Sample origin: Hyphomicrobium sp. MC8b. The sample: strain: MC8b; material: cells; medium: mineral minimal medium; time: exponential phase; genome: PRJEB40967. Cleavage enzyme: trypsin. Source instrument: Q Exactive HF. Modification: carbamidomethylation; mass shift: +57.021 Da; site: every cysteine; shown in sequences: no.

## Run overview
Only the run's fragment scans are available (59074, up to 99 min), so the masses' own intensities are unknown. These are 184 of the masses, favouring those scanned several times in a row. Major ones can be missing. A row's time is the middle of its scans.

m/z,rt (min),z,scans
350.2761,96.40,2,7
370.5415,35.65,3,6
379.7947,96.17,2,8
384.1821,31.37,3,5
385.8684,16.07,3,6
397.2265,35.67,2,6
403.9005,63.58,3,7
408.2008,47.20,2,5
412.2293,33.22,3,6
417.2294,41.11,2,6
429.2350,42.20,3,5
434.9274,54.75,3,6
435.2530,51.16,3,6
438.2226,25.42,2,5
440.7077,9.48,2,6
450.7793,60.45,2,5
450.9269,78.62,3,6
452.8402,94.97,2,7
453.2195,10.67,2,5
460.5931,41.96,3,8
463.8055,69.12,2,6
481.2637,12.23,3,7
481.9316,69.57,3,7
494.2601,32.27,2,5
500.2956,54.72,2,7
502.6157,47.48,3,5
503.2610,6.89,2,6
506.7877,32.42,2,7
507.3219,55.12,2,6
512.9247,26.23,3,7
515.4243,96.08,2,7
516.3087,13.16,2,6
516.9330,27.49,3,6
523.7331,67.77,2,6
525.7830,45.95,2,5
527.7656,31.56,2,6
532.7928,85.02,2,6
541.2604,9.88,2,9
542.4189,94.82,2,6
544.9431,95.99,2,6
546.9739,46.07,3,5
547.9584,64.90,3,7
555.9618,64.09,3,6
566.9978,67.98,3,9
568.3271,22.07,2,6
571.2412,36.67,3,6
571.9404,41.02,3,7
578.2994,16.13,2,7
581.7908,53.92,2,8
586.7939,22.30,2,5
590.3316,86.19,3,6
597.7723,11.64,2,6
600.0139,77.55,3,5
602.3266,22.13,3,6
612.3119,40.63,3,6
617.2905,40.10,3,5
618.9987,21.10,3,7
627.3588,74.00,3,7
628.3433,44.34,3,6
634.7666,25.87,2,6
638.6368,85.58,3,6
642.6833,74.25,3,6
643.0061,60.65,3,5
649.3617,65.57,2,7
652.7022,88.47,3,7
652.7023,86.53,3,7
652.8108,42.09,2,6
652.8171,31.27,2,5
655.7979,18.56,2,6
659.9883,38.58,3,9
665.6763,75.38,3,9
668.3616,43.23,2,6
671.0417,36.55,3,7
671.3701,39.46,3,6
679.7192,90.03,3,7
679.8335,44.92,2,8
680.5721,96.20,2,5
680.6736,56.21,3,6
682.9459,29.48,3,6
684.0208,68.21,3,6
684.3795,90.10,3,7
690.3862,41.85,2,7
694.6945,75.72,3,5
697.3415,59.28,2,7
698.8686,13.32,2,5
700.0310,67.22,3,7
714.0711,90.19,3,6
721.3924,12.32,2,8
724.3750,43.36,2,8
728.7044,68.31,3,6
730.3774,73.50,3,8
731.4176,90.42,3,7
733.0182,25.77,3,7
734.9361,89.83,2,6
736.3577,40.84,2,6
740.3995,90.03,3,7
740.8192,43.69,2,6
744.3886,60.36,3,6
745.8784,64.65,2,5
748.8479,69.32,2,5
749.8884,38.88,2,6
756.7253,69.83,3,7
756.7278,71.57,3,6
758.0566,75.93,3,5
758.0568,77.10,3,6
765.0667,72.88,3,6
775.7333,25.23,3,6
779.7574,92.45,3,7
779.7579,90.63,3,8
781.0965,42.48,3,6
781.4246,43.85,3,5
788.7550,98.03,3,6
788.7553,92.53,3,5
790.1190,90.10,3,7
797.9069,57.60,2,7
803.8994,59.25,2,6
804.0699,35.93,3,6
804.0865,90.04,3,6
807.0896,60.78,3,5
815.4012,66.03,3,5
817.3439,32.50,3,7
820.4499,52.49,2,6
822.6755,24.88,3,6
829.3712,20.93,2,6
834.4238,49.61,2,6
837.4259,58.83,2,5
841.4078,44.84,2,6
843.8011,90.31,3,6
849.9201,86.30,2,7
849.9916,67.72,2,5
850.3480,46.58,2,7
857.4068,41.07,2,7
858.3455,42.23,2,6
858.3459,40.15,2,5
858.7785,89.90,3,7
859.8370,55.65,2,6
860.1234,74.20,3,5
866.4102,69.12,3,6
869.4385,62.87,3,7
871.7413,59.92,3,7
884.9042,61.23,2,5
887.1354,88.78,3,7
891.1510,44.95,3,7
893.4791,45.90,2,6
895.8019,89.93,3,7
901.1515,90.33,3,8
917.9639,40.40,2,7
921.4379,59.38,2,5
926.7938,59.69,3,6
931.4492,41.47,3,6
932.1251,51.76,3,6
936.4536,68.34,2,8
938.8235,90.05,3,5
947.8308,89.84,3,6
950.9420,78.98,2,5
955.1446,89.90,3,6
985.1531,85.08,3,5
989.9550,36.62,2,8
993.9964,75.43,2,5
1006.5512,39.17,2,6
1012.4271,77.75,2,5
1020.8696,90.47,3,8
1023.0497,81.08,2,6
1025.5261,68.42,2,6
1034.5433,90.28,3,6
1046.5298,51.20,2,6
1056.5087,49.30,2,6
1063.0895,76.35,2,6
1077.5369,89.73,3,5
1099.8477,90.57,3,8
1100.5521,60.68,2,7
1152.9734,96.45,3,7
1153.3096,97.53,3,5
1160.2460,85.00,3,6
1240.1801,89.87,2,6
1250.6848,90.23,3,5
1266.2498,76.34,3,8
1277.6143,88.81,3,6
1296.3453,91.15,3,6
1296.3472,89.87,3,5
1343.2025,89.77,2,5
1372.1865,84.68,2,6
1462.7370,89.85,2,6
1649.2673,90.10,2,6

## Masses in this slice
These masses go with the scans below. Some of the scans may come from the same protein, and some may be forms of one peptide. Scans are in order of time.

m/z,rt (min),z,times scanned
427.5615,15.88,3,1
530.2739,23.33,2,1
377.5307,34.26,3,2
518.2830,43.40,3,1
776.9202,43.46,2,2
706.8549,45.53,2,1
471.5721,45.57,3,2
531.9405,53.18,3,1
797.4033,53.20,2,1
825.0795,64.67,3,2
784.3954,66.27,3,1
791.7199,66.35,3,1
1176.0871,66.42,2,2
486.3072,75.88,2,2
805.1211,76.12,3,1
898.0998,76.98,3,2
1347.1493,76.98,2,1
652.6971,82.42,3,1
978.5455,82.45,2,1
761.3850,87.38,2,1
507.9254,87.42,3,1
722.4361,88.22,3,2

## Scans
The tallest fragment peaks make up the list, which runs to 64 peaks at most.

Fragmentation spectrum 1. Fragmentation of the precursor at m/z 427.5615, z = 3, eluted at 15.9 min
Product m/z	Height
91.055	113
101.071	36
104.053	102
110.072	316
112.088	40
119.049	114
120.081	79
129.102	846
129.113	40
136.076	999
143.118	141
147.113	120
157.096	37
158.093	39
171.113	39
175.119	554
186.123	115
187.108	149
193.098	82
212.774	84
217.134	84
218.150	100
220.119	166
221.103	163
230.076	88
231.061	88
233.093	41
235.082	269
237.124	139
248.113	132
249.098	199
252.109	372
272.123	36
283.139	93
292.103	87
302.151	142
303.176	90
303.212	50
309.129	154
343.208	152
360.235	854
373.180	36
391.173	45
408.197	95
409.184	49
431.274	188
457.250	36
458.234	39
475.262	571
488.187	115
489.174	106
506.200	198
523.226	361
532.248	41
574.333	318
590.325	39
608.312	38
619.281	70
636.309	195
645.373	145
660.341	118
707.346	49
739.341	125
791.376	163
Suggested sequence: NHGVDLAVDGKR
Confidence: 99%
Protein: UDP-N-acetylglucosamine 1-carboxyvinyltransferase (murA, A0A1I7MVP9, Hyphomicrobium facile)
Peak identities: 175.119 y1 +R, 303.212 y2 +K, 360.235 y3 +G, 475.262 y4 +D, 574.333 y5 +V, 645.373 y6 +A, 252.109 b2 +NH, 309.129 b3 +G, 408.197 b4 +V, 523.226 b5 +D, 636.309 b6 +L, 707.346 b7 +A, 158.093 y1-17, 343.208 y3-17, 457.250 y4-18, 458.234 y4-17, 235.082 b2-17, 292.103 b3-17, 391.173 b4-17, 506.200 b5-17, 619.281 b6-17, 608.312 a6, 129.102 int. GV-28, 143.118 int. AV-28, 157.096 int. GV, 171.113 int. AV, 186.123 int. GK, 272.123 int. GVD, 409.184 int. HGVD, 110.072 H immonium, 112.088 R-17 immonium, 129.113 R immonium

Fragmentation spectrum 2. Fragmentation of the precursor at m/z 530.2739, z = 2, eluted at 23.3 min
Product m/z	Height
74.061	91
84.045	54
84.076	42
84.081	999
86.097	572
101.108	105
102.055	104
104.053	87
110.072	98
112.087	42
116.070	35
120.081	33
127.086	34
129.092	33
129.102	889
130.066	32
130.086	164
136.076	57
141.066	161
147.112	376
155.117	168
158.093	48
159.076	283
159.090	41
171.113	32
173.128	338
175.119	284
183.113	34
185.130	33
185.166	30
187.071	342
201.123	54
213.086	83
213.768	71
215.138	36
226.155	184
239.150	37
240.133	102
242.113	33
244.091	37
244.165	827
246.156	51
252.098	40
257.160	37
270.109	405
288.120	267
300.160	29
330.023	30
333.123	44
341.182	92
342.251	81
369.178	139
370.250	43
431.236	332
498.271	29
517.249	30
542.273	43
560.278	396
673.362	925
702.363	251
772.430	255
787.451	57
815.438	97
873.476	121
Suggested sequence: GETVIENAAR
Confidence: 99%
Protein: UDP-N-acetylglucosamine 1-carboxyvinyltransferase (murA, A0A1I7MVP9, Hyphomicrobium facile)
Peak identities: 175.119 y1 +R, 246.156 y2 +A, 431.236 y4 +NA, 560.278 y5 +E, 673.362 y6 +I, 772.430 y7 +V, 873.476 y8 +T, 187.071 b2 +GE, 288.120 b3 +T, 158.093 y1-17, 270.109 b3-18, 369.178 b4-18, 159.076 a2, 173.128 int. TV-28, 183.113 int. TV-18, 201.123 int. TV, 244.091 int. EN, 74.061 T immonium, 84.045 E-18 immonium, 86.097 L/I immonium, 102.055 E immonium, 112.087 R-17 immonium

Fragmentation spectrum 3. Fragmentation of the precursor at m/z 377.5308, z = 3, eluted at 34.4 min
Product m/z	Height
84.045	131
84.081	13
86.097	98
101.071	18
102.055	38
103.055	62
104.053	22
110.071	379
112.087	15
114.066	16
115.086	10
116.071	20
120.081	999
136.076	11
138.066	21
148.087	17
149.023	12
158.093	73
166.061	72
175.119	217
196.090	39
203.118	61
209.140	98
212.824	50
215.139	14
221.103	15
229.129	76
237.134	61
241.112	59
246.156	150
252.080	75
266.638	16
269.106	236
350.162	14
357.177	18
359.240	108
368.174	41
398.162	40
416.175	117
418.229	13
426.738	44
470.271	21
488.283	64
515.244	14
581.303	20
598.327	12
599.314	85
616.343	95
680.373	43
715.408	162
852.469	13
Suggested sequence: FMHVQELAR
Confidence: 99%
Protein: UDP-N-acetylglucosamine 1-carboxyvinyltransferase (murA, A0A1I7MVP9, Hyphomicrobium facile)
Peak identities: 175.119 y1 +R, 246.156 y2 +A, 359.240 y3 +L, 488.283 y4 +E, 616.343 y5 +Q, 715.408 y6 +V, 852.469 y7 +H, 426.738 y7^2, 416.175 b3 +FMH, 515.244 b4 +V, 158.093 y1-17, 229.129 y2-17, 470.271 y4-18, 598.327 y5-18, 599.314 y5-17, 418.229 y7-17^2, 398.162 b3-18, 209.140 int. HV-28, 237.134 int. HV, 241.112 int. MH-28, 269.106 int. MH, 357.177 int. VQE, 368.174 int. MHV, 84.045 E-18 immonium, 86.097 L/I immonium, 101.071 Q immonium, 102.055 E immonium, 104.053 M immonium, 110.071 H immonium, 112.087 R-17 immonium, 120.081 F immonium

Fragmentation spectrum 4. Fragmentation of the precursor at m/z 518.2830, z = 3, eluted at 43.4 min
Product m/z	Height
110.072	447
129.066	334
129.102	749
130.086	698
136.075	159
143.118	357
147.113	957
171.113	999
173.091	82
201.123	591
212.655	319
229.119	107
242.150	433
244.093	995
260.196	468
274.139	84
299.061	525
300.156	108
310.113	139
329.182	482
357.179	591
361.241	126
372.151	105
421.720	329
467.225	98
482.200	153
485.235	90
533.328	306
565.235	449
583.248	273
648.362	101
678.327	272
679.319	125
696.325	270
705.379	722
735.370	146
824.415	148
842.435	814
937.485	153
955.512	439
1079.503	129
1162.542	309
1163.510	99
Suggested sequence: LGADIQLHGDTATIK
Confidence: 99%
Protein: a variant or close relative of UDP-N-acetylglucosamine 1-carboxyvinyltransferase (murA, A0A1I7MVP9, Hyphomicrobium facile)
Peak identities: 147.113 y1 +K, 260.196 y2 +I, 361.241 y3 +T, 533.328 y5 +TA, 648.362 y6 +D, 705.379 y7 +G, 842.435 y8 +H, 421.720 y8^2, 955.512 y9 +L, 171.113 b2 +LG, 242.150 b3 +A, 357.179 b4 +D, 129.102 y1-18, 130.086 y1-17, 824.415 y8-18, 143.118 a2, 329.182 a4, 129.066 int. GA, 173.091 int. TA, 201.123 int. DI-28, 229.119 int. DI, 244.093 int. GAD, 274.139 int. TAT, 300.156 int. ADI, 310.113 int. HGD, 110.072 H immonium

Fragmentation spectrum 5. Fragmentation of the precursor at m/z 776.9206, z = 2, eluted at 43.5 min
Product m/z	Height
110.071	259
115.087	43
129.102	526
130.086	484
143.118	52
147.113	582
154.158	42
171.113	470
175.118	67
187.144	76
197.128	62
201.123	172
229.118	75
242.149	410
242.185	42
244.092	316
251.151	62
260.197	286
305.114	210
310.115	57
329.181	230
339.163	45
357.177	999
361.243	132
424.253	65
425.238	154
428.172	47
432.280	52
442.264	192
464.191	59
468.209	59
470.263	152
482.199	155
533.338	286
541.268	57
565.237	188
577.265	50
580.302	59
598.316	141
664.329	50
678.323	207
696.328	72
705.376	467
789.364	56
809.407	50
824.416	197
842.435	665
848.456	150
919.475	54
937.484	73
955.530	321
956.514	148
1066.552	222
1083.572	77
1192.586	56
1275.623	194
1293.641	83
The same neutral mass as scan 4, at another charge and at about the same time. Recurring here: scan 4's b4, y1, y2, y3, y5, y7, y8 and y9.
Suggested sequence: LGADIQLHGDTATIK
Confidence: 99%
Protein: a variant or close relative of UDP-N-acetylglucosamine 1-carboxyvinyltransferase (murA, A0A1I7MVP9, Hyphomicrobium facile)
Peak identities: 147.113 y1 +K, 260.197 y2 +I, 361.243 y3 +T, 432.280 y4 +A, 533.338 y5 +T, 705.376 y7 +GD, 842.435 y8 +H, 955.530 y9 +L, 1083.572 y10 +Q, 171.113 b2 +LG, 242.149 b3 +A, 357.177 b4 +D, 470.263 b5 +I, 598.316 b6 +Q, 848.456 b8 +LH, 1192.586 b12, 1293.641 b13 +T, 129.102 y1-18, 130.086 y1-17, 242.185 y2-18, 824.416 y8-18, 1066.552 y10-17, 339.163 b4-18, 580.302 b6-18, 1275.623 b13-18, 143.118 a2, 329.181 a4, 442.264 a5, 201.123 int. DI-28, 229.118 int. DI, 244.092 int. GAD, 251.151 int. LH, 310.115 int. HGD, 110.071 H immonium

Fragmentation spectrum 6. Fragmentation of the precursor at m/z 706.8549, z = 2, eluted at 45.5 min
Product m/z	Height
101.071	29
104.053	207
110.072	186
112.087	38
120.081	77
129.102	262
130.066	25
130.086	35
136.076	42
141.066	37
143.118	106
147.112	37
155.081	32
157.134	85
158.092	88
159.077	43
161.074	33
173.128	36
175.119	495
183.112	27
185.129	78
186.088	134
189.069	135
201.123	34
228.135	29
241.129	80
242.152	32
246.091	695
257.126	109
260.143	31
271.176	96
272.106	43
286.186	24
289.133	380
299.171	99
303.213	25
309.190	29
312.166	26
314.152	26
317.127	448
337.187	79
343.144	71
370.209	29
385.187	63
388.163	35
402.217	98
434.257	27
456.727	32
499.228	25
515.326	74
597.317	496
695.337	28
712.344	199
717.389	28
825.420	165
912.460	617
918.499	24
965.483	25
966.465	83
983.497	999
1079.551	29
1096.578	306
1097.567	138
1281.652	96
Suggested sequence: MGGAIASIDYMKR
Confidence: 99%
Protein: (R)-ethylmalonyl-CoA mutase (SAMN04488557_0097, A0A1I7MTN2, Hyphomicrobium facile)
Peak identities: 175.119 y1 +R, 303.213 y2 +K, 434.257 y3 +M, 597.317 y4 +Y, 712.344 y5 +D, 825.420 y6 +I, 912.460 y7 +S, 983.497 y8 +A, 1096.578 y9 +I, 1281.652 y12 +GGA, 189.069 b2 +MG, 246.091 b3 +G, 317.127 b4 +A, 158.092 y1-17, 286.186 y2-17, 965.483 y8-18, 966.465 y8-17, 1079.551 y9-17, 161.074 a2, 289.133 a4, 141.066 int. AS-18, 157.134 int. AI-28, 159.077 int. AS, 173.128 int. SI-28, 183.112 int. SI-18, 185.129 int. AI, 186.088 int. GGA, 201.123 int. SI, 242.152 int. GAI, 260.143 int. MK, 299.171 int. GGAI, 104.053 M immonium, 112.087 R-17 immonium, 136.076 Y immonium

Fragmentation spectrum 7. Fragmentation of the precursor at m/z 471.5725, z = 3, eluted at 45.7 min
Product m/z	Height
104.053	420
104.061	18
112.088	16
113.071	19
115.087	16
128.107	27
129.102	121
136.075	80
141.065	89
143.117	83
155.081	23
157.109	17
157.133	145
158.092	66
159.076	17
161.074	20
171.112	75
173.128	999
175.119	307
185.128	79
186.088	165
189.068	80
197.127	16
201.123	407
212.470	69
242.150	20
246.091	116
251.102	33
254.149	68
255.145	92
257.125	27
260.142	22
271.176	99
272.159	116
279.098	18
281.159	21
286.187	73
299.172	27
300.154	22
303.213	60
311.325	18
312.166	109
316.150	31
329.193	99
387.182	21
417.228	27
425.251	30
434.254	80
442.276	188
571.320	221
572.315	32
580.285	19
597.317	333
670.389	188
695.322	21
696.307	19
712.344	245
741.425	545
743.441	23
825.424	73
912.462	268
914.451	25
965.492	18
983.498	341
The same neutral mass as scan 6, in a different charge state and at about the same time. Shared peaks include that scan's y1, y2, y3, y4, y5, y6, y7 and y8.
Suggested sequence: MGGAIASIDYMKR
Confidence: 99%
Protein: (R)-ethylmalonyl-CoA mutase (SAMN04488557_0097, A0A1I7MTN2, Hyphomicrobium facile)
Peak identities: 175.119 y1 +R, 303.213 y2 +K, 434.254 y3 +M, 597.317 y4 +Y, 712.344 y5 +D, 825.424 y6 +I, 912.462 y7 +S, 983.498 y8 +A, 189.068 b2 +MG, 246.091 b3 +G, 157.109 y1-18, 158.092 y1-17, 286.187 y2-17, 417.228 y3-17, 580.285 y4-17, 695.322 y5-17, 965.492 y8-18, 161.074 a2, 186.088 int. GGA, 242.150 int. GAI, 254.149 int. IAS-18, 272.159 int. IAS, 299.172 int. GGAI, 316.150 int. SID, 104.053 M immonium, 112.088 R-17 immonium, 136.075 Y immonium

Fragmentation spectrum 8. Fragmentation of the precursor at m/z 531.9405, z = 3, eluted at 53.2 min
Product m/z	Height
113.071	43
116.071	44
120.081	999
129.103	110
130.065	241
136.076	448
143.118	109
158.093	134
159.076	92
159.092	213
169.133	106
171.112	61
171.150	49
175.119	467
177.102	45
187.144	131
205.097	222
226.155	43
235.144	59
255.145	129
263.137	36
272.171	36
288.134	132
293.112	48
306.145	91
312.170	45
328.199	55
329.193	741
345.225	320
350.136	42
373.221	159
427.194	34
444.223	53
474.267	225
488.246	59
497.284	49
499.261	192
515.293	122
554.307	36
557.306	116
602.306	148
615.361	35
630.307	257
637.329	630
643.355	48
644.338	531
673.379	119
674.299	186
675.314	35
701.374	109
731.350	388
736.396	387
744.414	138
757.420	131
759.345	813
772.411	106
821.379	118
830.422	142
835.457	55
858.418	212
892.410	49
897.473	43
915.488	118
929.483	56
Suggested sequence: ARDVGMEVVYEGIR
Confidence: 99%
Protein: a variant or close relative of (R)-ethylmalonyl-CoA mutase (SAMN04488557_0097, A0A1I7MTN2, Hyphomicrobium facile)
Peak identities: 175.119 y1 +R, 345.225 y3 +GI, 474.267 y4 +E, 637.329 y5 +Y, 736.396 y6 +V, 835.457 y7 +V, 499.261 b5, 630.307 b6 +M, 759.345 b7 +E, 858.418 b8 +V, 158.093 y1-17, 328.199 y3-17, 675.314 y12-17^2, 602.306 a6, 731.350 a7, 830.422 a8, 350.136 int. YEG, 136.076 Y immonium

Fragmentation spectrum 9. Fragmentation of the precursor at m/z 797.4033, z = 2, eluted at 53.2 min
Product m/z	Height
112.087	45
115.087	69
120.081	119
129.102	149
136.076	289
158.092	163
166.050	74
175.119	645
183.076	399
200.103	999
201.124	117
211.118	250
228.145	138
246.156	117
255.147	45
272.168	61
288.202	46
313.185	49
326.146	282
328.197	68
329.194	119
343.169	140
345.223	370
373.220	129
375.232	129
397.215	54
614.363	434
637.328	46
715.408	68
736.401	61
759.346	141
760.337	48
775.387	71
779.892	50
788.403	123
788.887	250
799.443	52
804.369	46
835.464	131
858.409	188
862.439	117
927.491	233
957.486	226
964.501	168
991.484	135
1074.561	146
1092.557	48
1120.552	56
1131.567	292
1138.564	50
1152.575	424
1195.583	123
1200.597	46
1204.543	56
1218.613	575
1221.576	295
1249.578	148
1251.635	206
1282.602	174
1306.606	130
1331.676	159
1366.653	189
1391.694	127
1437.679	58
The same neutral mass as scan 8, in a different charge state and at about the same time. Shared peaks include scan 8's b7, b8, y1, y3, y5, y6 and y7.
Suggested sequence: ARDVGMEVVYEGIR
Confidence: 99%
Protein: a variant or close relative of (R)-ethylmalonyl-CoA mutase (SAMN04488557_0097, A0A1I7MTN2, Hyphomicrobium facile)
Peak identities: 175.119 y1 +R, 288.202 y2 +I, 345.223 y3 +G, 637.328 y5 +YE, 736.401 y6 +V, 835.464 y7 +V, 964.501 y8 +E, 1152.575 y10 +GM, 1251.635 y11 +V, 1366.653 y12 +D, 228.145 b2 +AR, 343.169 b3 +D, 759.346 b7, 858.409 b8 +V, 957.486 b9 +V, 1120.552 b10 +Y, 1249.578 b11 +E, 1306.606 b12 +G, 158.092 y1-17, 328.197 y3-17, 211.118 b2-17, 326.146 b3-17, 788.403 precursor-18^2, 788.887 precursor-17^2, 112.087 R-17 immonium, 136.076 Y immonium

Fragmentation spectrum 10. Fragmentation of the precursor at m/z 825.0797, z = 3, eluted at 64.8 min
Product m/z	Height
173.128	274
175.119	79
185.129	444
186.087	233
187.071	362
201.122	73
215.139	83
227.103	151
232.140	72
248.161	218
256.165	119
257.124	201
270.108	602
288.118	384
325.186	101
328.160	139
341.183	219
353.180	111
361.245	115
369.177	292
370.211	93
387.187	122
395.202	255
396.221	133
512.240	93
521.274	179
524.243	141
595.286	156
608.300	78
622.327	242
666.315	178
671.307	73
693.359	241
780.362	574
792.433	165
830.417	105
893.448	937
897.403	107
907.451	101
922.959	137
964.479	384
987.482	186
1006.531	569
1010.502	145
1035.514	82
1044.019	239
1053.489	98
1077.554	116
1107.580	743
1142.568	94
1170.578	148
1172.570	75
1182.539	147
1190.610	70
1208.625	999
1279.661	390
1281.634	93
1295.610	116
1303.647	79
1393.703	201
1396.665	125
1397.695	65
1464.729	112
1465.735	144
Suggested sequence: unknown

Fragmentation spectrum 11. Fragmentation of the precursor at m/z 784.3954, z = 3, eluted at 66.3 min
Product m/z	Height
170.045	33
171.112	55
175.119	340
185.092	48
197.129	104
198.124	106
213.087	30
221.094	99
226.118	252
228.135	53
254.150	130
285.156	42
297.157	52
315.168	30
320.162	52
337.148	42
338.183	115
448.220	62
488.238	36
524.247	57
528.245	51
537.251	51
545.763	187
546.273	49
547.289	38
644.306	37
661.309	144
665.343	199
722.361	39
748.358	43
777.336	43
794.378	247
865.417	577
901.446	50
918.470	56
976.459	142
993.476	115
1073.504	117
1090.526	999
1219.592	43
Suggested sequence: YGVQVNSLGLTEPQAENNVYR
Confidence: 99%
Protein: (R)-ethylmalonyl-CoA mutase (SAMN04488557_0097, A0A1I7MTN2, Hyphomicrobium facile)
Peak identities: 175.119 y1 +R, 338.183 y2 +Y, 665.343 y5 +NNV, 794.378 y6 +E, 865.417 y7 +A, 993.476 y8 +Q, 1090.526 y9 +P, 545.763 y9^2, 221.094 b2 +YG, 320.162 b3 +V, 448.220 b4 +Q, 547.289 b5 +V, 748.358 b7 +NS, 918.470 b9 +LG, 976.459 y8-17, 488.238 y8-18^2, 1073.504 y9-17, 537.251 y9-17^2, 644.306 b6-17, 901.446 b9-17, 171.112 int. LG, 198.124 int. PQ-28, 226.118 int. PQ, 228.135 int. VQ, 285.156 int. GVQ, 297.157 int. PQA, 315.168 int. NSL

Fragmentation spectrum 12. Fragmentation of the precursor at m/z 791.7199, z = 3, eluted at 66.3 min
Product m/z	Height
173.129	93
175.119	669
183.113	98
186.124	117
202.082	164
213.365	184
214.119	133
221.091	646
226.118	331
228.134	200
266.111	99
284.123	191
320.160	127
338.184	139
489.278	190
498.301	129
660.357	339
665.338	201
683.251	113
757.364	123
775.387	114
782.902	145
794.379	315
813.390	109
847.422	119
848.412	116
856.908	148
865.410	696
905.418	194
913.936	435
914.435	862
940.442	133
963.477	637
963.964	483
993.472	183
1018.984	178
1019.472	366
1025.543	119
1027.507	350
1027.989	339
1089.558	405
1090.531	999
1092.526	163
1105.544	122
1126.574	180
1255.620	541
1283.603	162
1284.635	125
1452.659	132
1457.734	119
Against scan 11, the neutral mass is about 21.97 Da heavier. Recurring here: that scan's b3, y1, y2, y5, y6, y7, y8 and y9.
Suggested sequence: YGVQVNSLGLTEPQAENNVYR + a sodium ion in place of a proton (+21.982 Da) (site open)
Confidence: 90%
Protein: (R)-ethylmalonyl-CoA mutase (SAMN04488557_0097, A0A1I7MTN2, Hyphomicrobium facile)
Peak identities: 175.119 y1 +R, 338.184 y2 +Y, 665.338 y5 +NNV, 794.379 y6 +E, 865.410 y7 +A, 993.472 y8 +Q, 1090.531 y9 +P, 813.390 y14^2, 856.908 y15^2 +S, 913.936 y16^2 +N, 963.477 y17^2 +V, 1027.507 y18^2 +Q, 1105.544 y20^2 +GV, 221.091 b2 +YG, 320.160 b3 +V, 1283.603 b12, 847.422 y7-18, 848.412 y15-17^2, 905.418 y16-17^2, 1018.984 y18-17^2, 1255.620 a12, 186.124 int. VN-28, 202.082 int. NS, 214.119 int. VN, 226.118 int. PQ, 228.134 int. VQ, 914.435 y16^2 iso1

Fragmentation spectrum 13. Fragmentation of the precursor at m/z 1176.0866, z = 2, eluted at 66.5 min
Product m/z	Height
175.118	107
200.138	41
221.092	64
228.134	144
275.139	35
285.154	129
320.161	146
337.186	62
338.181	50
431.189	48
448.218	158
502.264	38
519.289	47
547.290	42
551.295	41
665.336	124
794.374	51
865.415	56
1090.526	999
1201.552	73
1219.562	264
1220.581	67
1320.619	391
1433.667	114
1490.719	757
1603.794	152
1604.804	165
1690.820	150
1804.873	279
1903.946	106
The same neutral mass as scan 11, at another charge and at about the same time. Shared peaks include that scan's b4, b5, y1, y2, y5, y6, y7 and y9.
Suggested sequence: YGVQVNSLGLTEPQAENNVYR
Confidence: 99%
Protein: (R)-ethylmalonyl-CoA mutase (SAMN04488557_0097, A0A1I7MTN2, Hyphomicrobium facile)
Peak identities: 175.118 y1 +R, 338.181 y2 +Y, 551.295 y4 +NV, 665.336 y5 +N, 794.374 y6 +E, 865.415 y7 +A, 1090.526 y9 +PQ, 1219.562 y10 +E, 1320.619 y11 +T, 1490.719 y13 +GL, 1603.794 y14 +L, 1690.820 y15 +S, 1804.873 y16 +N, 1903.946 y17 +V, 221.092 b2 +YG, 320.161 b3 +V, 448.218 b4 +Q, 547.290 b5 +V, 1201.552 y10-18, 431.189 b4-17, 519.289 a5, 200.138 int. VQ-28, 228.134 int. VQ, 285.154 int. GVQ, 1604.804 y14 iso1

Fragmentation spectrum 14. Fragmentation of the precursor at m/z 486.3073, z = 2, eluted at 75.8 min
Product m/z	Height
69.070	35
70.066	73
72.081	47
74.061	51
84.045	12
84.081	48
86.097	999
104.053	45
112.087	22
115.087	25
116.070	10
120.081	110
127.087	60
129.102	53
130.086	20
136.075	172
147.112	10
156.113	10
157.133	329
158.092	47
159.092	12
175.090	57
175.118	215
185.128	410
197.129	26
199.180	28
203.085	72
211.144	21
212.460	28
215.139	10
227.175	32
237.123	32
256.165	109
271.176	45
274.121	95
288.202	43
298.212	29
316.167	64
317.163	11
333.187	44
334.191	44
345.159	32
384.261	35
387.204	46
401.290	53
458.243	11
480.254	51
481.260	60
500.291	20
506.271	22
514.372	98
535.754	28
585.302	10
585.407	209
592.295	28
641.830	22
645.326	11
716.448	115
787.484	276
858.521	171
Suggested sequence: IAAMALLLR
Confidence: 99%
Protein: NADH-quinone oxidoreductase subunit N (nuoN, A0A1I7NG48, Hyphomicrobium facile)
Peak identities: 175.118 y1 +R, 288.202 y2 +L, 401.290 y3 +L, 514.372 y4 +L, 585.407 y5 +A, 716.448 y6 +M, 787.484 y7 +A, 858.521 y8 +A, 185.128 b2 +IA, 256.165 b3 +A, 387.204 b4 +M, 458.243 b5 +A, 158.092 y1-17, 271.176 y2-17, 384.261 y3-17, 157.133 a2, 175.090 int. AM-28, 199.180 int. LL-28, 203.085 int. AM, 227.175 int. LL, 274.121 int. AAM, 298.212 int. ALL, 316.167 int. MAL, 345.159 int. AAMA, 86.097 L/I immonium, 104.053 M immonium, 112.087 R-17 immonium

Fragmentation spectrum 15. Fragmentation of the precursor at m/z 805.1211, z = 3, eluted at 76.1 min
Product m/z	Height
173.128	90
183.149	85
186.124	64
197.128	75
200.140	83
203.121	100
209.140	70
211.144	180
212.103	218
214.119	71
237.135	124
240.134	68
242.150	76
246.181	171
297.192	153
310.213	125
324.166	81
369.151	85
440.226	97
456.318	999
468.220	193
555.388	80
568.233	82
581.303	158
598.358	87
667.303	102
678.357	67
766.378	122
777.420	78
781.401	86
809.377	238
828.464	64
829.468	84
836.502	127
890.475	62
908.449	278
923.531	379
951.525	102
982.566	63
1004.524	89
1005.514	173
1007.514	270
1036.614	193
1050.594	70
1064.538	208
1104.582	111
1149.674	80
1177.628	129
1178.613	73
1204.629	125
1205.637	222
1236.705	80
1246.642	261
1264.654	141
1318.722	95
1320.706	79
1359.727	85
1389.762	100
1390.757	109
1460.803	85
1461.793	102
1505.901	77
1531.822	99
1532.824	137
Suggested sequence: AAVDEAVH(ox)VVGLSILSGSHVPLVK
Confidence: 70%
Other contenders: anything else, 30%
Protein: a variant or close relative of (R)-ethylmalonyl-CoA mutase (SAMN04488557_0097, A0A1I7MTN2, Hyphomicrobium facile), if the peptide is right
Peak identities: 246.181 y2 +VK, 456.318 y4 +PL, 555.388 y5 +V, 836.502 y8 +GSH, 923.531 y9 +S, 1036.614 y10 +L, 1505.901 y15, 242.150 b3 +AAV, 809.377 b8, 908.449 b9 +V, 1007.514 b10 +V, 1064.538 b11 +G, 1177.628 b12 +L, 1264.654 b13 +S, 1246.642 b13-18, 1359.727 b14-18, 183.149 int. PL-28, 197.128 int. VP, 209.140 int. HV-28, 211.144 int. PL, 237.135 int. HV, 310.213 int. VPL, 324.166 int. AVH(ox), 369.151 int. SGSH

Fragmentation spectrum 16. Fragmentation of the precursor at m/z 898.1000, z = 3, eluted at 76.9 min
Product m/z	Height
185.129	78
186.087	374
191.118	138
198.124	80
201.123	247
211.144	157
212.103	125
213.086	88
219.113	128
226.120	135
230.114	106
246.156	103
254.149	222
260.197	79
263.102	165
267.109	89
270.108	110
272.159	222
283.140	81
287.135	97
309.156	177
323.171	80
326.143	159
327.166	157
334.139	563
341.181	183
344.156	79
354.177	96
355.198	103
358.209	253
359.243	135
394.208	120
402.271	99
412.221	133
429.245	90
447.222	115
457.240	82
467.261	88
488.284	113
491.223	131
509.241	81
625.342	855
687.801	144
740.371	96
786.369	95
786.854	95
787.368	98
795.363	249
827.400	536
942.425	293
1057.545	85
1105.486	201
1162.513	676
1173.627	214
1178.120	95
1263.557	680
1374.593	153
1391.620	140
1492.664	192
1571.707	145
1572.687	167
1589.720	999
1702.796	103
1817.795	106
Suggested sequence: GQTGLSIAFDLPTQTGYDSDHELAR
Confidence: 99%
Protein: (R)-ethylmalonyl-CoA mutase (SAMN04488557_0097, A0A1I7MTN2, Hyphomicrobium facile)
Peak identities: 246.156 y2 +AR, 359.243 y3 +L, 488.284 y4 +E, 625.342 y5 +H, 740.371 y6 +D, 827.400 y7 +S, 942.425 y8 +D, 1105.486 y9 +Y, 1162.513 y10 +G, 1263.557 y11 +T, 1391.620 y12 +Q, 1492.664 y13 +T, 1589.720 y14 +P, 795.363 y14^2, 1702.796 y15 +L, 186.087 b2 +GQ, 287.135 b3 +T, 344.156 b4 +G, 457.240 b5 +L, 1374.593 y12-17, 687.801 y12-17^2, 1571.707 y14-18, 1572.687 y14-17, 786.854 y14-17^2, 270.108 b3-17, 326.143 b4-18, 429.245 a5, 185.129 int. IA, 191.118 int. AF-28, 201.123 int. LS, 211.144 int. LP, 212.103 int. QT-18, 219.113 int. AF, 230.114 int. QT, 254.149 int. TGL-18, 263.102 int. FD, 267.109 int. HE, 272.159 int. TGL, 309.156 int. PTQ-18, 327.166 int. PTQ, 334.139 int. AFD, 447.222 int. IAFD

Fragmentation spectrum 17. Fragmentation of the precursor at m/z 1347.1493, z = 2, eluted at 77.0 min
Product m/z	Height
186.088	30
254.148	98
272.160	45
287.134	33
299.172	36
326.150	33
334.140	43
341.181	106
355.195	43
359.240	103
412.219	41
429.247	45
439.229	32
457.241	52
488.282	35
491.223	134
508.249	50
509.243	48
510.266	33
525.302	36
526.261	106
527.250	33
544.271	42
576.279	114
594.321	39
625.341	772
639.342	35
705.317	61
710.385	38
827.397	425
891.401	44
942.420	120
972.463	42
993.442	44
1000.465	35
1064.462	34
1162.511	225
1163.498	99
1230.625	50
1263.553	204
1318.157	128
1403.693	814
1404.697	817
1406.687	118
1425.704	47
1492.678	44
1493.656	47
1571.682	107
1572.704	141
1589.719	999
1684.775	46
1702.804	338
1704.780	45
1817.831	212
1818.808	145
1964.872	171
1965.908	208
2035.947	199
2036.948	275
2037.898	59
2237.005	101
Suggested sequence: GQTGLSIAFDLPTQTGYDSDHELAR at M+1
Confidence: 99%
Protein: (R)-ethylmalonyl-CoA mutase (SAMN04488557_0097, A0A1I7MTN2, Hyphomicrobium facile)
Peak identities: 359.240 y3 +LAR, 488.282 y4 +E, 625.341 y5 +H, 827.397 y7 +SD, 942.420 y8 +D, 1162.511 y10 +GY, 1263.553 y11 +T, 1492.678 y13 +TQ, 1589.719 y14 +P, 1702.804 y15 +L, 1817.831 y16 +D, 1964.872 y17 +F, 2035.947 y18 +A, 1318.157 y24^2, 186.088 b2 +GQ, 287.134 b3 +T, 457.241 b5 +GL, 544.271 b6 +S, 1571.682 y14-18, 1572.704 y14-17, 1684.775 y15-18, 326.150 b4-18, 439.229 b5-18, 526.261 b6-18, 527.250 b6-17, 639.342 b7-18, 710.385 b8-18, 972.463 b10-18, 429.247 a5, 254.148 int. TGL-18, 272.160 int. TGL, 334.140 int. AFD, 2036.948 y18 iso1

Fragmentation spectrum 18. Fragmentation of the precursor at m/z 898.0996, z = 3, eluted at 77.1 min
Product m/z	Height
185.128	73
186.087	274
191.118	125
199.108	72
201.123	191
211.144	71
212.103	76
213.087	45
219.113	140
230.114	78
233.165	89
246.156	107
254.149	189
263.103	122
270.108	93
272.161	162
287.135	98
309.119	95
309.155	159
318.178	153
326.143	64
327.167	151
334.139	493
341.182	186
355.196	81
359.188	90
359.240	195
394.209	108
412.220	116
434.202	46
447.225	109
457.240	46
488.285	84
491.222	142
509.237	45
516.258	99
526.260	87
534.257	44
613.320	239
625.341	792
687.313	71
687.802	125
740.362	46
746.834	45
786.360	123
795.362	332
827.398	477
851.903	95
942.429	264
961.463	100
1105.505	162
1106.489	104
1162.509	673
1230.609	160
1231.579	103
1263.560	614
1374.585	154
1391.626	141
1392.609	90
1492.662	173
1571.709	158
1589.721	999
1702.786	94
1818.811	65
Same precursor as scan 16 and at about the same time. Shared peaks include that scan's y9, y10, y11, y12, y13, y14, y14^2 and y15.
Suggested sequence: GQTGLSIAFDLPTQTGYDSDHELAR
Confidence: 99%
Protein: (R)-ethylmalonyl-CoA mutase (SAMN04488557_0097, A0A1I7MTN2, Hyphomicrobium facile)
Peak identities: 246.156 y2 +AR, 359.240 y3 +L, 488.285 y4 +E, 625.341 y5 +H, 740.362 y6 +D, 827.398 y7 +S, 942.429 y8 +D, 1105.505 y9 +Y, 1162.509 y10 +G, 1263.560 y11 +T, 1391.626 y12 +Q, 1492.662 y13 +T, 746.834 y13^2, 1589.721 y14 +P, 795.362 y14^2, 1702.786 y15 +L, 851.903 y15^2, 186.087 b2 +GQ, 287.135 b3 +T, 457.240 b5 +GL, 1374.585 y12-17, 687.313 y12-18^2, 687.802 y12-17^2, 1571.709 y14-18, 786.360 y14-18^2, 270.108 b3-17, 326.143 b4-18, 526.260 b6-18, 185.128 int. IA, 191.118 int. AF-28, 199.108 int. PT, 201.123 int. LS, 211.144 int. LP, 212.103 int. QT-18, 219.113 int. AF, 230.114 int. QT, 254.149 int. TGL-18, 263.103 int. FD, 272.161 int. TGL, 309.155 int. PTQ-18, 327.167 int. PTQ, 334.139 int. AFD, 447.225 int. IAFD

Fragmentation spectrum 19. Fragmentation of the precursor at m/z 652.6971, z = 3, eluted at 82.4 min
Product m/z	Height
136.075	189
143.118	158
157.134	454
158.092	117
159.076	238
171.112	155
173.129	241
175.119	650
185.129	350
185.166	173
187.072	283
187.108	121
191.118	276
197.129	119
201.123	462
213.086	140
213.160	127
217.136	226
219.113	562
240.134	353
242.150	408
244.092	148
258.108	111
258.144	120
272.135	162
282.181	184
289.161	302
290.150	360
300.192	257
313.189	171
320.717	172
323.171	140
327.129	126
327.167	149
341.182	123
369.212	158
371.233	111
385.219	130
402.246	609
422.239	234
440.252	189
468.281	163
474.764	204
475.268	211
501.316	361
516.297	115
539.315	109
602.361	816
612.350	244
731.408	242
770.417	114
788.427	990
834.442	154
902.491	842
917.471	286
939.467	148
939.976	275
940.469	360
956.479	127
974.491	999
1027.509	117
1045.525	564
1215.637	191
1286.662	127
Suggested sequence: ASVSLVIAGLAGEGETVINR
Confidence: 99%
Protein: UDP-N-acetylglucosamine 1-carboxyvinyltransferase (murA, A0A1I7MVP9, Hyphomicrobium facile)
Peak identities: 175.119 y1 +R, 289.161 y2 +N, 402.246 y3 +I, 501.316 y4 +V, 602.361 y5 +T, 731.408 y6 +E, 788.427 y7 +G, 917.471 y8 +E, 974.491 y9 +G, 1045.525 y10 +A, 1215.637 y12 +GL, 1286.662 y13 +A, 159.076 b2 +AS, 258.144 b3 +V, 158.092 y1-17, 272.135 y2-17, 385.219 y3-17, 770.417 y7-18, 956.479 y9-18, 1027.509 y10-18, 240.134 b3-18, 327.167 b4-18, 440.252 b5-18, 539.315 b6-18, 143.118 int. GL-28, 157.134 int. IA-28, 171.112 int. GL, 173.129 int. SL-28, 185.129 int. IA, 185.166 int. LV-28, 187.072 int. GE, 187.108 int. SV, 201.123 int. SL, 213.160 int. LV, 242.150 int. IAG, 244.092 int. GEG, 258.108 int. AGE, 282.181 int. VSL-18, 300.192 int. VSL, 313.189 int. AGLA

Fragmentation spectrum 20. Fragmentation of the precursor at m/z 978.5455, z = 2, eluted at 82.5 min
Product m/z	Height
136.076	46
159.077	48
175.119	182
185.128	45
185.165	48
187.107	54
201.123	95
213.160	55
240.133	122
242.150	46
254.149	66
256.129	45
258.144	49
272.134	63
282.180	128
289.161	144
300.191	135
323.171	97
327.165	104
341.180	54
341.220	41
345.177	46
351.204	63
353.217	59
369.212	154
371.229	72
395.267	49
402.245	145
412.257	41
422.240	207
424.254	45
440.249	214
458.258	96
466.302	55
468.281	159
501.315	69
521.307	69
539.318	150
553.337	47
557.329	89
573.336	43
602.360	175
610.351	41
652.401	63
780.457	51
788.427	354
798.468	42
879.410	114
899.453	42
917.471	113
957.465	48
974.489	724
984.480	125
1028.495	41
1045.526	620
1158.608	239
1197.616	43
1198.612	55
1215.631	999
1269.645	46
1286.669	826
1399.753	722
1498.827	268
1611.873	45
Same neutral mass as scan 19, in a different charge state and at about the same time. Recurring here: that scan's y4, y5, y7, y8, y9, y10, y12 and y13.
Suggested sequence: ASVSLVIAGLAGEGETVINR
Confidence: 99%
Protein: UDP-N-acetylglucosamine 1-carboxyvinyltransferase (murA, A0A1I7MVP9, Hyphomicrobium facile)
Peak identities: 175.119 y1 +R, 289.161 y2 +N, 402.245 y3 +I, 501.315 y4 +V, 602.360 y5 +T, 788.427 y7 +GE, 917.471 y8 +E, 974.489 y9 +G, 1045.526 y10 +A, 1158.608 y11 +L, 1215.631 y12 +G, 1286.669 y13 +A, 1399.753 y14 +I, 1498.827 y15 +V, 159.077 b2 +AS, 258.144 b3 +V, 345.177 b4 +S, 458.258 b5 +L, 557.329 b6 +V, 798.468 b9 +IAG, 272.134 y2-17, 899.453 y8-18, 957.465 y9-17, 1028.495 y10-17, 1197.616 y12-18, 1198.612 y12-17, 1269.645 y13-17, 240.133 b3-18, 327.165 b4-18, 440.249 b5-18, 539.318 b6-18, 652.401 b7-18, 780.457 b9-18, 185.128 int. IA, 185.165 int. LV-28, 187.107 int. SV, 201.123 int. SL, 213.160 int. LV, 242.150 int. IAG, 282.180 int. VSL-18, 300.191 int. VSL, 341.220 int. VIAG

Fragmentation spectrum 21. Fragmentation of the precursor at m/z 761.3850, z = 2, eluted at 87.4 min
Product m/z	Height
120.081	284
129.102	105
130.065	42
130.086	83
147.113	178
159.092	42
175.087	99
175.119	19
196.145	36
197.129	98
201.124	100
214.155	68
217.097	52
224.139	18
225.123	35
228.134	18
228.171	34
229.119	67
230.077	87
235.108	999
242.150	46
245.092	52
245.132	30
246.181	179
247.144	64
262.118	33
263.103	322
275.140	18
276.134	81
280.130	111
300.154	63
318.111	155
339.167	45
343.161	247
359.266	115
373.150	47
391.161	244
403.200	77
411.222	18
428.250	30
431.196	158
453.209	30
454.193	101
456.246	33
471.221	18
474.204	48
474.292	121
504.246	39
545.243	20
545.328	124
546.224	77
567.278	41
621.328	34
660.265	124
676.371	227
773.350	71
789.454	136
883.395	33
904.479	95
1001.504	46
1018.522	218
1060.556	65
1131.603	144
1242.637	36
Suggested sequence: DFQLNDIMADIVK
Confidence: 99%
Protein: (R)-ethylmalonyl-CoA mutase (SAMN04488557_0097, A0A1I7MTN2, Hyphomicrobium facile)
Peak identities: 147.113 y1 +K, 246.181 y2 +V, 359.266 y3 +I, 474.292 y4 +D, 545.328 y5 +A, 676.371 y6 +M, 789.454 y7 +I, 904.479 y8 +D, 1018.522 y9 +N, 1131.603 y10 +L, 263.103 b2 +DF, 391.161 b3 +Q, 504.246 b4 +L, 129.102 y1-18, 130.086 y1-17, 228.171 y2-18, 1001.504 y9-17, 1242.637 y11-17, 621.328 y11-18^2, 245.092 b2-18, 373.150 b3-18, 235.108 a2, 201.124 int. DI-28, 214.155 int. QL-28, 228.134 int. LN, 229.119 int. DI, 230.077 int. ND, 242.150 int. QL, 245.132 int. IM, 276.134 int. FQ, 300.154 int. ADI, 318.111 int. MAD, 343.161 int. LND, 431.196 int. DIMA, 456.246 int. LNDI, 471.221 int. QLND, 474.204 int. NDIM, 120.081 F immonium

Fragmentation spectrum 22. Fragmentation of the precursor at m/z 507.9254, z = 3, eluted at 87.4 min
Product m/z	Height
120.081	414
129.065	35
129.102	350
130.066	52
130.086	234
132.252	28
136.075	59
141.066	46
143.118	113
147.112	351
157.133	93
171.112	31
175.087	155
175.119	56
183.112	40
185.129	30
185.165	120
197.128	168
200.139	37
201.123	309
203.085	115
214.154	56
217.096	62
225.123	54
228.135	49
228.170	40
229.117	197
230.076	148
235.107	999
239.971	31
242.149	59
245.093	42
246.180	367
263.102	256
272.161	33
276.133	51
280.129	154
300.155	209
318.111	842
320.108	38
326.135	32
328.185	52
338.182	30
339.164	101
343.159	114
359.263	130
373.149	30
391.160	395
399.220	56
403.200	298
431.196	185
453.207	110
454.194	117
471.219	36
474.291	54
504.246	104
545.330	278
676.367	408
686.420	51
The same neutral mass as scan 21, in a different charge state and at about the same time. Recurring here: scan 21's b3, b4, y1, y2, y3, y4, y5 and y6.
Suggested sequence: DFQLNDIMADIVK
Confidence: 99%
Protein: (R)-ethylmalonyl-CoA mutase (SAMN04488557_0097, A0A1I7MTN2, Hyphomicrobium facile)
Peak identities: 147.112 y1 +K, 246.180 y2 +V, 359.263 y3 +I, 474.291 y4 +D, 545.330 y5 +A, 676.367 y6 +M, 263.102 b2 +DF, 391.160 b3 +Q, 504.246 b4 +L, 129.102 y1-18, 130.086 y1-17, 228.170 y2-18, 245.093 b2-18, 373.149 b3-18, 235.107 a2, 200.139 int. LN-28, 201.123 int. DI-28, 203.085 int. MA, 214.154 int. QL-28, 228.135 int. LN, 229.117 int. DI, 230.076 int. ND, 242.149 int. QL, 276.133 int. FQ, 300.155 int. ADI, 318.111 int. MAD, 328.185 int. DIV, 343.159 int. LND, 399.220 int. ADIV, 431.196 int. DIMA, 471.219 int. QLND, 120.081 F immonium

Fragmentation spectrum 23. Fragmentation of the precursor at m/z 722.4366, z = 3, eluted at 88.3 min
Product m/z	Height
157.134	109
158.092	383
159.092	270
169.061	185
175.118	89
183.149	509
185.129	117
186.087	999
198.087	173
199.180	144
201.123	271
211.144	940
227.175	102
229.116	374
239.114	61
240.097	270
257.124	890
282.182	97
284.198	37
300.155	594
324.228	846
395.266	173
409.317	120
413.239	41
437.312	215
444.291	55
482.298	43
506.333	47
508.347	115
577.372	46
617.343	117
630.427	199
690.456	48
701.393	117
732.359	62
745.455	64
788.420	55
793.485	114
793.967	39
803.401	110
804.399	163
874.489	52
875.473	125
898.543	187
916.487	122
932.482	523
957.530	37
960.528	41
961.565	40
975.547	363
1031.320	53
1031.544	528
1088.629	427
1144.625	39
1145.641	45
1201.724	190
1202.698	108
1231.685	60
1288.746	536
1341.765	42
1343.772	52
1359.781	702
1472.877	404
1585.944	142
Suggested sequence: NAALPLLIASLLTEDRLTLK
Confidence: 99%
Protein: UDP-N-acetylglucosamine 1-carboxyvinyltransferase (murA, A0A1I7MVP9, Hyphomicrobium facile)
Peak identities: 630.427 y5, 745.455 y6 +D, 874.489 y7 +E, 975.547 y8 +T, 1088.629 y9 +L, 1201.724 y10 +L, 1288.746 y11 +S, 1359.781 y12 +A, 1472.877 y13 +I, 1585.944 y14 +L, 793.485 y14^2, 898.543 y16^2 +PL, 186.087 b2 +NA, 257.124 b3 +A, 957.530 y8-18, 1341.765 y12-18, 169.061 b2-17, 239.114 b3-18, 240.097 b3-17, 158.092 a2, 157.134 int. AL-28, 183.149 int. LP-28, 185.129 int. AL, 199.180 int. LL-28, 201.123 int. SL, 211.144 int. LP, 227.175 int. LL, 282.182 int. ALP, 324.228 int. LPL, 395.266 int. ALPL, 437.312 int. LPLL, 508.347 int. PLLIA
Probable co-eluting peptide: DIAIVGSSGAELGVR, 2+, precursor 722.39. Ions: 175.118 y1, 229.116 b2, 300.155 b3, 413.239 b4, 444.291 y4, 701.393 y7, 788.420 y8, 932.482 y10, 1031.544 y11, 1144.625 y12

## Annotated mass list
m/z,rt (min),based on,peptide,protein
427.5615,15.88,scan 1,NHGVDLAVDGKR,murA
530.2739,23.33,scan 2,GETVIENAAR,murA
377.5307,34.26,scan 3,FMHVQELAR,murA
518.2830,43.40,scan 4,LGADIQLHGDTATIK,a variant or close relative of murA
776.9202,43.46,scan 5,LGADIQLHGDTATIK,a variant or close relative of murA
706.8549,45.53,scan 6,MGGAIASIDYMKR,(R)-ethylmalonyl-CoA mutase (A0A1I7MTN2)
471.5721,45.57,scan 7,MGGAIASIDYMKR,(R)-ethylmalonyl-CoA mutase (A0A1I7MTN2)
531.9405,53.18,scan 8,ARDVGMEVVYEGIR,a variant or close relative of (R)-ethylmalonyl-CoA mutase (A0A1I7MTN2)
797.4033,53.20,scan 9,ARDVGMEVVYEGIR,a variant or close relative of (R)-ethylmalonyl-CoA mutase (A0A1I7MTN2)
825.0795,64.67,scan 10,unknown,-
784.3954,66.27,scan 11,YGVQVNSLGLTEPQAENNVYR,(R)-ethylmalonyl-CoA mutase (A0A1I7MTN2)
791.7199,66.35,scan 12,"YGVQVNSLGLTEPQAENNVYR, carrying a sodium ion in place of a proton (+21.982 Da) at an undetermined site",(R)-ethylmalonyl-CoA mutase (A0A1I7MTN2)
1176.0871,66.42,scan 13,YGVQVNSLGLTEPQAENNVYR,(R)-ethylmalonyl-CoA mutase (A0A1I7MTN2)
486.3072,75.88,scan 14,IAAMALLLR,nuoN
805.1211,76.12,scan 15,AAVDEAVH(ox)VVGLSILSGSHVPLVK (uncertain),"a variant or close relative of (R)-ethylmalonyl-CoA mutase (A0A1I7MTN2), if the peptide is right"
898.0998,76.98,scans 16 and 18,GQTGLSIAFDLPTQTGYDSDHELAR,(R)-ethylmalonyl-CoA mutase (A0A1I7MTN2)
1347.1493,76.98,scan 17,GQTGLSIAFDLPTQTGYDSDHELAR at M+1,(R)-ethylmalonyl-CoA mutase (A0A1I7MTN2)
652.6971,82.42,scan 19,ASVSLVIAGLAGEGETVINR,murA
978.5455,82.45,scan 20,ASVSLVIAGLAGEGETVINR,murA
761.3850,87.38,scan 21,DFQLNDIMADIVK,(R)-ethylmalonyl-CoA mutase (A0A1I7MTN2)
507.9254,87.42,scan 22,DFQLNDIMADIVK,(R)-ethylmalonyl-CoA mutase (A0A1I7MTN2)
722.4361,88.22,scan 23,NAALPLLIASLLTEDRLTLK,murA

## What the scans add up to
- Scans 1, 2, 3, 4, 5, 19, 20 and 23: 6 peptides of UDP-N-acetylglucosamine 1-carboxyvinyltransferase (murA, A0A1I7MVP9, Hyphomicrobium facile) or of its close relatives.
- Scans 6, 7, 8, 9, 11, 12, 13, 16, 17, 18, 21 and 22: 5 peptides of (R)-ethylmalonyl-CoA mutase (SAMN04488557_0097, A0A1I7MTN2, Hyphomicrobium facile) or of its close relatives. Scan 15 may belong here too.